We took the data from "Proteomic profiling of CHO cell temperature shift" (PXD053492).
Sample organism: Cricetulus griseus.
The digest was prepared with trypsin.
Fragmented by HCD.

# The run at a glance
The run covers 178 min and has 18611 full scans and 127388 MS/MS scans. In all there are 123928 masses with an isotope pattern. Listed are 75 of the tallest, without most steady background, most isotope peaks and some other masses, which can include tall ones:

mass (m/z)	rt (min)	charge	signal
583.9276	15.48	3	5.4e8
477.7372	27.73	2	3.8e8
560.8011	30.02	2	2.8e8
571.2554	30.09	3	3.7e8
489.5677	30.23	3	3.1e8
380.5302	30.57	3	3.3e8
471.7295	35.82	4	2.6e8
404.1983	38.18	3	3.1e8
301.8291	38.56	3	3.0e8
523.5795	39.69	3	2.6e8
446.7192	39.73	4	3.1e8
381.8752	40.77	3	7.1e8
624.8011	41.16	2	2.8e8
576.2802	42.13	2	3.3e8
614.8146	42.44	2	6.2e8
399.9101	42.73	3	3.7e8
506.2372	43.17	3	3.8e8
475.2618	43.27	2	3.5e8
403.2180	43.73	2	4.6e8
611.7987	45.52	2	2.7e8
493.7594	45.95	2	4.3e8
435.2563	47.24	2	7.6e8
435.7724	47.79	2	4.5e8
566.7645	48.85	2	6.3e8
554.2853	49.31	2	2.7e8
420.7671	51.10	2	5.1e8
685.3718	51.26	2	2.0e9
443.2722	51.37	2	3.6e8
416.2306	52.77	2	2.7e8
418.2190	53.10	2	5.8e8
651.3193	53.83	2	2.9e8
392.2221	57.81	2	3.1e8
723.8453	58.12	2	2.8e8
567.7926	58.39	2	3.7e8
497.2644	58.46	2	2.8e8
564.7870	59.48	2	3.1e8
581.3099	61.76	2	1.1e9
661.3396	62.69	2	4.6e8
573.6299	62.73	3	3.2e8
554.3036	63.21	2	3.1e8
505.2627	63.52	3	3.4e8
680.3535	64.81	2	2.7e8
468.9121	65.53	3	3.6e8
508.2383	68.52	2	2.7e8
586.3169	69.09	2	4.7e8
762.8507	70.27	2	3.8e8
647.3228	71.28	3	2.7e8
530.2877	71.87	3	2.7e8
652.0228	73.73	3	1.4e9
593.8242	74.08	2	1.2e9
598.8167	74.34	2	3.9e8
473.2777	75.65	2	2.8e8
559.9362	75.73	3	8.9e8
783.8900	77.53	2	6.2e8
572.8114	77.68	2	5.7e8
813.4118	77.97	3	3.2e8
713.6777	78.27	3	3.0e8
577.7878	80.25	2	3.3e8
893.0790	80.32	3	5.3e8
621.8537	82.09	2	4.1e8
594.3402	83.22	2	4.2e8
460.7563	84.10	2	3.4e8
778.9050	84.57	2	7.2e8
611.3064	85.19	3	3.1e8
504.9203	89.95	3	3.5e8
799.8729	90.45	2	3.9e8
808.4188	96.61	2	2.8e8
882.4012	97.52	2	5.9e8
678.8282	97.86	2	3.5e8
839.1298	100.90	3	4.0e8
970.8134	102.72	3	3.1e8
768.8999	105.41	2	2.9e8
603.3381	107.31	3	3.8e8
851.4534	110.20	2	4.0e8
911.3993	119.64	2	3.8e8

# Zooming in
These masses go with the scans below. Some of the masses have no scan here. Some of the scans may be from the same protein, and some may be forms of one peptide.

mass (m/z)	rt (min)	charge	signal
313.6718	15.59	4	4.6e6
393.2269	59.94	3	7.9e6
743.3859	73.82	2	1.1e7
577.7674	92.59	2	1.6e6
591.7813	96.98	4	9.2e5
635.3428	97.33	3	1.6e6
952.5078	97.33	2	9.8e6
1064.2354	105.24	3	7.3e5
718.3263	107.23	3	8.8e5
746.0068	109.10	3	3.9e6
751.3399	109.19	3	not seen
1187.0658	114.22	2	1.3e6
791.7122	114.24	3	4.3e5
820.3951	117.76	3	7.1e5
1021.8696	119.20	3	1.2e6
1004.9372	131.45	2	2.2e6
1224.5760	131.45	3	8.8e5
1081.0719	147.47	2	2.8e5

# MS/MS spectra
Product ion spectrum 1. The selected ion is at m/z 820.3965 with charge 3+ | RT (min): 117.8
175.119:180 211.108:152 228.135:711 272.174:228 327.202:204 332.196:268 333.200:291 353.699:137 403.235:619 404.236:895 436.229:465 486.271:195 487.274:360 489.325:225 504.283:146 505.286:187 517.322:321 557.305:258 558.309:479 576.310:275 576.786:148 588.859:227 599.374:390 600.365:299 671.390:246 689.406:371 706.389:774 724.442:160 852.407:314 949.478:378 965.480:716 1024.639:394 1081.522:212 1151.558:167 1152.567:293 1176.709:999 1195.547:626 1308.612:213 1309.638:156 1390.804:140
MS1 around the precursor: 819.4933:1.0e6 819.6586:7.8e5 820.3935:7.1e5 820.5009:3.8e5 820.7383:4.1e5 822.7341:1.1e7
First choice: HAQVPFDGIWIDMNEPSSFIR (fairly confident, 90%)
Interpreted peaks: 175.119 y1, 353.699 y6 2+, 436.229 b4, 504.283 y4-H2O, 505.286 y4-NH3, 706.389 y6, 852.407 b8, 949.478 y8, 965.480 b9, 1151.558 b10, 1152.567 y20-H2O 2+, 1195.547 y10, 1308.612 y11

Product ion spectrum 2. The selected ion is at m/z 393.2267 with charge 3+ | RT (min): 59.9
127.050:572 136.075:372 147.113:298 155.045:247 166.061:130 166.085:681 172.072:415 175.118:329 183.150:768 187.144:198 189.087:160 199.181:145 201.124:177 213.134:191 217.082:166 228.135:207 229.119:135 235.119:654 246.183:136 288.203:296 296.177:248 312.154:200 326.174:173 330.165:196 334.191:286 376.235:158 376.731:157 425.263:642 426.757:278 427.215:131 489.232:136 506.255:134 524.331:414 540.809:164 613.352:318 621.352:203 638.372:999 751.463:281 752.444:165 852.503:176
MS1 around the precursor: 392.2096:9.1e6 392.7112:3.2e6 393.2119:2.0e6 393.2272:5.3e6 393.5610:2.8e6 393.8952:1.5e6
First choice: PLDTINVHLR (confident, 99%)
Interpreted peaks: 175.118 y1, 183.150 a2, 189.087 DT-CO internal, 201.124 LD-CO internal, 213.134 y3 2+, 217.082 DT internal, 228.135 IN internal, 229.119 LD internal, 288.203 y2, 312.154 LDT-H2O internal, 326.174 b3, 330.165 LDT internal, 376.235 y6 2+, 425.263 y3, 426.757 y7 2+, 427.215 b4, 524.331 y4, 540.809 y9 2+, 621.352 y5-NH3, 638.372 y5, 751.463 y6, 852.503 y7

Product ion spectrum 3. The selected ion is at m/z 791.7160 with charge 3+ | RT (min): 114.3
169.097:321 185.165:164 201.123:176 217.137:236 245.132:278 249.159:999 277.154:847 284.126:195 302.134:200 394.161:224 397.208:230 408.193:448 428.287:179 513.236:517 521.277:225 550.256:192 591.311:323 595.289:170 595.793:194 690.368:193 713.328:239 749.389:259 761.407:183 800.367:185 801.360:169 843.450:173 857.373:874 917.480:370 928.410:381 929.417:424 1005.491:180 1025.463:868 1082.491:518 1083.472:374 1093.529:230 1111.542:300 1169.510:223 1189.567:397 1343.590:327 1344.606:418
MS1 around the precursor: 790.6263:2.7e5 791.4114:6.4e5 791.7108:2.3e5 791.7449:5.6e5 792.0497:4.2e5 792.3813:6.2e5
First choice: YIMILDPAISSSGPAGSYRPYD (confident, 99%)
Interpreted peaks: 169.097 PA internal, 201.123 IS internal, 217.137 IM-CO internal, 245.132 IM internal, 249.159 a2, 277.154 b2, 284.126 DPA internal, 394.161 y3, 397.208 LDPA internal, 408.193 b3, 513.236 y9 2+, 521.277 b4, 550.256 y4, 713.328 y5, 749.389 b6, 800.367 y6, 857.373 y7, 917.480 b8, 928.410 y8, 929.417 y8 13C, 1025.463 y9, 1082.491 y10, 1111.542 b21-H2O 2+, 1169.510 y11, 1343.590 y13

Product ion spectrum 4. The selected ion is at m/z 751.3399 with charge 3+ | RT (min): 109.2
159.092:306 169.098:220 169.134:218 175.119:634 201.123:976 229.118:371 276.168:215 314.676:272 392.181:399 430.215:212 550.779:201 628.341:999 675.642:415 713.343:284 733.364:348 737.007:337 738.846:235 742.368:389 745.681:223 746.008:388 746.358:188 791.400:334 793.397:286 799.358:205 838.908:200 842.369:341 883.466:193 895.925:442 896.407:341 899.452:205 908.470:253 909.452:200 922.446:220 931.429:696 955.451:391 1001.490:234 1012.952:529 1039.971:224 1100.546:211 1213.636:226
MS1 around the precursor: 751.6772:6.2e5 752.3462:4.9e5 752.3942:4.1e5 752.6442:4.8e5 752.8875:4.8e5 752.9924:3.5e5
First choice: AHFPLDVQWNDLDYM[+15.9949]DTR (tentative, 60%)
Interpreted peaks: 159.092 W immonium, 175.119 y1, 276.168 y2, 908.470 b8, 931.429 b15 2+

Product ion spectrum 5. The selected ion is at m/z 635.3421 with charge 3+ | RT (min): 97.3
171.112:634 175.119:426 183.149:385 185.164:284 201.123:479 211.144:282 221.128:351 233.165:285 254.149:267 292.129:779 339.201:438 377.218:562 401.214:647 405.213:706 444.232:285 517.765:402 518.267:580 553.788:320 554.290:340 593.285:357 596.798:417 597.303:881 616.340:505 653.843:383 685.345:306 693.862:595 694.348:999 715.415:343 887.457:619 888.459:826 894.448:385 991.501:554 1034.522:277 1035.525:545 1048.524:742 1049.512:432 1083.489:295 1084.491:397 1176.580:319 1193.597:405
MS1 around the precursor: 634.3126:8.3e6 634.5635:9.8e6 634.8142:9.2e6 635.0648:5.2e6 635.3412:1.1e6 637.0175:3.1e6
First choice: AGYIIPLQGPSLTTTESR (confident, 99%)
Interpreted peaks: 175.119 y1, 292.129 b3, 339.201 PLQ internal, 377.218 a4, 405.213 b4, 593.285 y5, 685.345 y13-NH3 2+, 693.862 y13 2+, 894.448 y8, 991.501 y9, 1048.524 y10, 1176.580 y11
Likely interfering peptide: VASILHDDC[+57.0215]AFLSAFGDVSKPER, charge 4, m/z 634.31; its peaks: 171.112 b2, 401.214 y3, 616.340 y5, 887.457 y8, 1034.522 y9

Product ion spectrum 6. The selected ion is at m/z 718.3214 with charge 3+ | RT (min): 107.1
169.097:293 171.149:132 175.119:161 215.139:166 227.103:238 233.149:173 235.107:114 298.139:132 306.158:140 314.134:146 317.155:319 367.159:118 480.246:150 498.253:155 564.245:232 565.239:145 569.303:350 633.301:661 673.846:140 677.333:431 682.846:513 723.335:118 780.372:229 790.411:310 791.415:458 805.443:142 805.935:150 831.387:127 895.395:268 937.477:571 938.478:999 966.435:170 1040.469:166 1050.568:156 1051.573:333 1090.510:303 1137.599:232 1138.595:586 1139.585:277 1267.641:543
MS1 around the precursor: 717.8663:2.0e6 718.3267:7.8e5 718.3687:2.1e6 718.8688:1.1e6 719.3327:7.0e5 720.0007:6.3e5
First choice: KDFTFTQDGFADFPDM[+15.9949]VR (fairly confident, 90%)
Interpreted peaks: 175.119 y1, 227.103 b2-NH3, 317.155 y5 2+, 569.303 y5-CH4SO, 633.301 y5, 723.335 b6-NH3, 780.372 y6, 895.395 y7, 966.435 y8, 1040.469 b9

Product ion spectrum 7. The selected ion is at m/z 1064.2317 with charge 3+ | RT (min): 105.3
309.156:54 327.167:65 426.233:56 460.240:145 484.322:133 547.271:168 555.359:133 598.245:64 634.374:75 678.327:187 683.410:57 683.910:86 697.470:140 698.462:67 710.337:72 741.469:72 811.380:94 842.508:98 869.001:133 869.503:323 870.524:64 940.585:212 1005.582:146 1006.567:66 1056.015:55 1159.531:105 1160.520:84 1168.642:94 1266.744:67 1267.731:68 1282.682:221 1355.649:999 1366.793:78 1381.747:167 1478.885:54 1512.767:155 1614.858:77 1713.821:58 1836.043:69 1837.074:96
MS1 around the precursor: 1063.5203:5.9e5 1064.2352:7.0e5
First choice: KVTVLGVATAPTQVLSNGVPVSNFTYSPESK (fairly confident, 90%)
Interpreted peaks: 309.156 PTQ-H2O internal, 327.167 PTQ internal, 426.233 PTQV internal, 460.240 y4, 547.271 y5, 678.327 y12 2+, 683.410 b14 2+, 683.910 b14 2+ 13C, 697.470 b7, 710.337 y6, 811.380 y7, 869.001 b18 2+, 940.585 b10, 1159.531 y10, 1266.744 b13, 1355.649 y12, 1478.885 b15, 1836.043 b19

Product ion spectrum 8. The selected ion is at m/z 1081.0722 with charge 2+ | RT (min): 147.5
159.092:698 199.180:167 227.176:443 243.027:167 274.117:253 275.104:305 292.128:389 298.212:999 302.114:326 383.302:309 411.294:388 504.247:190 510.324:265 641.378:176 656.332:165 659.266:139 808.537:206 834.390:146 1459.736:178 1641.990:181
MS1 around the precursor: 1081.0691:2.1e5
First choice: ILAIPVSLLMGEQFQIDWS picked at isotope +1 (tentative, 60%)
Interpreted peaks: 159.092 W immonium, 199.180 a2, 227.176 b2, 274.117 y2-H2O, 292.128 y2, 298.212 b3, 302.114 DW internal, 383.302 a4, 411.294 b4, 504.247 FQID internal

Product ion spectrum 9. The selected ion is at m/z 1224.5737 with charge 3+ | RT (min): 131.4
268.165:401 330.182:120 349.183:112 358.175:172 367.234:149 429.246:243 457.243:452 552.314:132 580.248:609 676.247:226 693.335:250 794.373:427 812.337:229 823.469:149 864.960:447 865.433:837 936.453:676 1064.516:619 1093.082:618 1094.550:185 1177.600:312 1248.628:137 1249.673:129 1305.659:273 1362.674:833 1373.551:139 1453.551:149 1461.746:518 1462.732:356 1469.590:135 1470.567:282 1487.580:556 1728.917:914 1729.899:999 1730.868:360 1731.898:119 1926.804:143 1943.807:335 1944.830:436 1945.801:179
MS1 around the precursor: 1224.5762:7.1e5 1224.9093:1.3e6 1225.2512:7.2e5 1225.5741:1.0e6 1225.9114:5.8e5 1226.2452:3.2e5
First choice: GSQWGC[+57.0215]PDNELENPPYVPAVVGGALQAATIC[+57.0215]ASSR (fairly confident, 90%)
Interpreted peaks: 268.165 VPA internal, 349.183 y3, 358.175 PPY internal, 367.234 VPAV internal, 457.243 PPYV internal, 580.248 y5, 676.247 b6, 693.335 y6, 794.373 y7, 864.960 y18 2+, 865.433 y8, 936.453 y9, 1064.516 y10, 1093.082 y22 2+, 1177.600 y11, 1248.628 y12, 1305.659 y13, 1362.674 y14, 1373.551 b12, 1461.746 y15, 1469.590 b13-H2O, 1470.567 b13-NH3, 1487.580 b13, 1728.917 y18, 1926.804 b17-NH3, 1943.807 b17

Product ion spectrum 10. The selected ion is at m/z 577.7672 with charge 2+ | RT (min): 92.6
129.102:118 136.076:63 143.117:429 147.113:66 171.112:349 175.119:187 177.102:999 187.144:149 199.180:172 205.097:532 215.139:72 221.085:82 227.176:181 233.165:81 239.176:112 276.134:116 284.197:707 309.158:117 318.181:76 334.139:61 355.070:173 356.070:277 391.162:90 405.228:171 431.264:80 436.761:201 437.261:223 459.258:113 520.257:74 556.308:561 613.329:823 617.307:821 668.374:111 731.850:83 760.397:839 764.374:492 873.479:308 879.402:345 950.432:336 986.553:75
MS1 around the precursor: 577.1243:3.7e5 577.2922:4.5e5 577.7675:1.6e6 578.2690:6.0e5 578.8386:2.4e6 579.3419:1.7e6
First choice: GFADFPDMVR (confident, 99%)
Interpreted peaks: 175.119 y1, 177.102 a2, 205.097 b2, 276.134 b3, 309.158 y5 2+, 334.139 FAD internal, 391.162 b4, 405.228 y3, 520.257 y4, 617.307 y5, 764.374 y6, 879.402 y7, 950.432 y8

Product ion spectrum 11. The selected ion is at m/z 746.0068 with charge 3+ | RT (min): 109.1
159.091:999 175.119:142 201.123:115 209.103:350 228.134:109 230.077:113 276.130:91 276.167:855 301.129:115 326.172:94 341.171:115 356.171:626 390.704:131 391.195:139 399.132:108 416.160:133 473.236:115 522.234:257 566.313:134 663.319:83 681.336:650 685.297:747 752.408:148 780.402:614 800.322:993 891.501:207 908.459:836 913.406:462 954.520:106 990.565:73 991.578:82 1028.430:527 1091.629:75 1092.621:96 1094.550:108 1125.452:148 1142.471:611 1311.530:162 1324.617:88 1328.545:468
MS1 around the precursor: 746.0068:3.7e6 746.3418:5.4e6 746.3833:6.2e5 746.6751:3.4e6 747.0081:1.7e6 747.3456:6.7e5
First choice: AHFPLDVQWNDLDYMDTR (confident, 99%)
Interpreted peaks: 159.091 W immonium, 175.119 y1, 209.103 b2, 228.134 VQ internal, 230.077 ND internal, 276.167 y2, 301.129 WN internal, 326.172 PLD internal, 341.171 b6 2+, 356.171 b3, 390.704 b7 2+, 391.195 y3, 473.236 FPLD internal, 522.234 y4, 566.313 b5, 663.319 b6-H2O, 681.336 b6, 685.297 y5, 752.408 a7, 780.402 b7, 800.322 y6, 908.459 b8, 913.406 y7, 1028.430 y8, 1094.550 b9, 1125.452 y9-NH3, 1142.471 y9, 1311.530 y10-NH3, 1328.545 y10

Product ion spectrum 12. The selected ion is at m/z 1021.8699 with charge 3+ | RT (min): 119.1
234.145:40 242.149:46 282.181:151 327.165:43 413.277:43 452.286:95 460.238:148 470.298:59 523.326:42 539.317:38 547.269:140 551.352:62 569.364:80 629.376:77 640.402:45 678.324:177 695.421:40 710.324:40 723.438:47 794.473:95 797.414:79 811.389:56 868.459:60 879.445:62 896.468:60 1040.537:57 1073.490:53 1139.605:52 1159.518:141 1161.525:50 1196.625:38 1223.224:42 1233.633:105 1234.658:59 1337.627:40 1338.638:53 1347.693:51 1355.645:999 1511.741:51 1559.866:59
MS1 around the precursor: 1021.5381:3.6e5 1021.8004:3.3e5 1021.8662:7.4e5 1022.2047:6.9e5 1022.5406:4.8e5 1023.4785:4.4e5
First choice: VTVLGVATAPTQVLSNGVPVSNFTYSPESK picked at isotope +1 (leaning, 65%) or VTVLGVATAPTQVLSN[+0.9840]GVPVSNFTYSPESK (doubtful, 25%)
Interpreted peaks, assuming the first: 234.145 y2, 282.181 b3-H2O, 327.165 PTQ internal, 413.277 b4, 452.286 b5-H2O, 460.238 y4, 470.298 b5, 539.317 PTQVL internal, 547.269 y5, 551.352 b6-H2O, 569.364 b6, 640.402 b7, 678.324 y12 2+, 710.324 y6, 723.438 b8-H2O, 794.473 b9-H2O, 811.389 y7, 1159.518 y10, 1337.627 y12-H2O, 1338.638 y12-NH3, 1355.645 y12, 1511.741 y14

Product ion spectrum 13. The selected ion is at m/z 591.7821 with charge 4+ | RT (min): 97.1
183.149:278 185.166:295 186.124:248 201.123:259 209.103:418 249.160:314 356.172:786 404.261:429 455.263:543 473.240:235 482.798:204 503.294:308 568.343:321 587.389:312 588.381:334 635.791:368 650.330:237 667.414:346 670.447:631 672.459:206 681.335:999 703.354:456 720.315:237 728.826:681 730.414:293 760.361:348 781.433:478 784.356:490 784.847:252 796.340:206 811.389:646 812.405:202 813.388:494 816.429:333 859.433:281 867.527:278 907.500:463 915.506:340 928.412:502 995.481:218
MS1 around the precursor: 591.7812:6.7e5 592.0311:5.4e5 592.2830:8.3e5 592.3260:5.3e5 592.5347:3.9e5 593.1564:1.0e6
Relative to scan 11, this peptide measures about 128.10 Da heavier. Recurring here: scan 11's b2, b3 and b6. Moved by the same mass: that scan's y2 to 404.261 (y3 here), y4 to 650.330 (y5 here), y5 to 813.388 (y6 here), y6 to 928.412 (y7 here).
First choice: AHFPLDVQWNDLDYMDTRK (confident, 99%)
Interpreted peaks: 209.103 b2, 356.172 b3, 404.261 y3, 473.240 FPLD internal, 635.791 y10 2+, 650.330 y5, 681.335 b6, 720.315 y11-NH3 2+, 728.826 y11 2+, 784.356 y12-NH3 2+, 813.388 y6, 928.412 y7
Likely interfering peptide: KGIDYSFPSLVLPNPK, charge 3, m/z 592.33; its peaks: 186.124 b2, 455.263 y4, 568.343 y5, 667.414 y6, 867.527 y8, 995.481 b9

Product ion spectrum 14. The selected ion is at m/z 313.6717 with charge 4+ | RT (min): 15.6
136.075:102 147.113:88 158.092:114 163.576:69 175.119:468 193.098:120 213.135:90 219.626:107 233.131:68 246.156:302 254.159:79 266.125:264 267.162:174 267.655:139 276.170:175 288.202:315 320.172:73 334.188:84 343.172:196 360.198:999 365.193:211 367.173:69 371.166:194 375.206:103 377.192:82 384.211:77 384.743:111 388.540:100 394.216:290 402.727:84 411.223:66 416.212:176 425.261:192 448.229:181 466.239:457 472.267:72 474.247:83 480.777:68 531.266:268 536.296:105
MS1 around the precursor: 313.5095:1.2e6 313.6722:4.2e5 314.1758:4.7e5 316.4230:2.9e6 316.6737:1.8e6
First choice: AGYRPGPQHIR (confident, 99%)
Interpreted peaks: 136.075 Y immonium, 158.092 y1-NH3, 175.119 y1, 213.135 y3 2+, 288.202 y2, 375.206 y9 3+, 377.192 GYR internal, 394.216 y10 3+, 402.727 y7 2+, 425.261 y3, 448.229 b4, 472.267 y8-NH3 2+, 474.247 GYRP internal, 480.777 y8 2+, 536.296 y4-NH3

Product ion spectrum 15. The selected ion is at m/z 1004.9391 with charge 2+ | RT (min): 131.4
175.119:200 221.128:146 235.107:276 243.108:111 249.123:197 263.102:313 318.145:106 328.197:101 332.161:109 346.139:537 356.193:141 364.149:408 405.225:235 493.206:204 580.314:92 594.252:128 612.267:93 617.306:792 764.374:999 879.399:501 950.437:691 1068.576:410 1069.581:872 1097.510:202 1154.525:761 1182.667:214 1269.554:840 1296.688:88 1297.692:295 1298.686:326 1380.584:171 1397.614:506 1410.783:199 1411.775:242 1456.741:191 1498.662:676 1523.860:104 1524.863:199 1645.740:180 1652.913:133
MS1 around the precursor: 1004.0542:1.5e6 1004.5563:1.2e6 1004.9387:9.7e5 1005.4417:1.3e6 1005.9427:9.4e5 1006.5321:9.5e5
Compared with scan 10, the neutral mass is about 854.34 Da heavier. Shared peaks include scan 10's y1, y3, y5, y6, y7 and y8.
First choice: DFTFTQDGFADFPDMVR (confident, 99%)
Interpreted peaks: 175.119 y1, 221.128 FT-CO internal, 235.107 a2, 249.123 FT internal, 263.102 b2, 346.139 b3-H2O, 364.149 b3, 405.225 y3, 493.206 b4-H2O, 594.252 b5-H2O, 612.267 b5, 617.306 y5, 764.374 y6, 879.399 y7, 950.437 y8, 1097.510 y9, 1154.525 y10, 1269.554 y11, 1380.584 y12-NH3, 1397.614 y12, 1498.662 y13, 1645.740 y14
Likely interfering peptide: GANIQLLDLPGIIEGAAQGR, charge 2, m/z 1003.55; its peaks: 243.108 b3, 356.193 b4, 1068.576 y11, 1296.688 y13

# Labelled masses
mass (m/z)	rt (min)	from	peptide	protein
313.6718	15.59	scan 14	AGYRPGPQHIR	Lysosomal alpha-glucosidase (A0A8C2QK49)
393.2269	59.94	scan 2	PLDTINVHLR	Lysosomal alpha-glucosidase (A0A8C2QK49)
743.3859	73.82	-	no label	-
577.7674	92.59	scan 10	GFADFPDMVR	Lysosomal alpha-glucosidase (A0A8C2QK49)
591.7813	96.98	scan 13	AHFPLDVQWNDLDYMDTRK	Lysosomal alpha-glucosidase (A0A8C2QK49)
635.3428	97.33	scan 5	AGYIIPLQGPSLTTTESR	Lysosomal alpha-glucosidase (A0A8C2QK49)
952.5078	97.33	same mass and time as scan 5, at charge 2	AGYIIPLQGPSLTTTESR	Lysosomal alpha-glucosidase (A0A8C2QK49)
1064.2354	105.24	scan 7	KVTVLGVATAPTQVLSNGVPVSNFTYSPESK	Lysosomal alpha-glucosidase (A0A8C2QK49)
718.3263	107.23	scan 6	KDFTFTQDGFADFPDM[+15.9949]VR	Lysosomal alpha-glucosidase (A0A8C2QK49)
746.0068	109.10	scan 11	AHFPLDVQWNDLDYMDTR	Lysosomal alpha-glucosidase (A0A8C2QK49)
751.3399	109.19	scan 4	AHFPLDVQWNDLDYM[+15.9949]DTR (uncertain)	Lysosomal alpha-glucosidase (A0A8C2QK49), if the peptide is right
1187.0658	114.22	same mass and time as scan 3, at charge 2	YIMILDPAISSSGPAGSYRPYD	Lysosomal alpha-glucosidase (A0A8C2QK49)
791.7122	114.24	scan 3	YIMILDPAISSSGPAGSYRPYD	Lysosomal alpha-glucosidase (A0A8C2QK49)
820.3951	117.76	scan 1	HAQVPFDGIWIDMNEPSSFIR	Lysosomal alpha-glucosidase (A0A8C2QK49)
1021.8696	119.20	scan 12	VTVLGVATAPTQVLSNGVPVSNFTYSPESK picked at isotope +1 (uncertain)	Lysosomal alpha-glucosidase (A0A8C2QK49)
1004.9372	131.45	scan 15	DFTFTQDGFADFPDMVR	Lysosomal alpha-glucosidase (A0A8C2QK49)
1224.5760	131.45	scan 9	GSQWGC[+57.0215]PDNELENPPYVPAVVGGALQAATIC[+57.0215]ASSR	Lysosomal alpha-glucosidase (A0A8C2QK49)
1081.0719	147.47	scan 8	ILAIPVSLLMGEQFQIDWS picked at isotope +1 (uncertain)	Lysosomal alpha-glucosidase (A0A8C2QK49), if the peptide is right

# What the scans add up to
- Scans 1, 2, 3, 5, 6, 7, 9, 10, 11, 12, 13, 14 and 15: 13 peptides of Lysosomal alpha-glucosidase (A0A8C2QK49). These scans cover residues 59-69, 390-425, 434-455, 503-558, 809-836 and 902-932 of its 951 residues. Scans 4 and 8 may belong here too.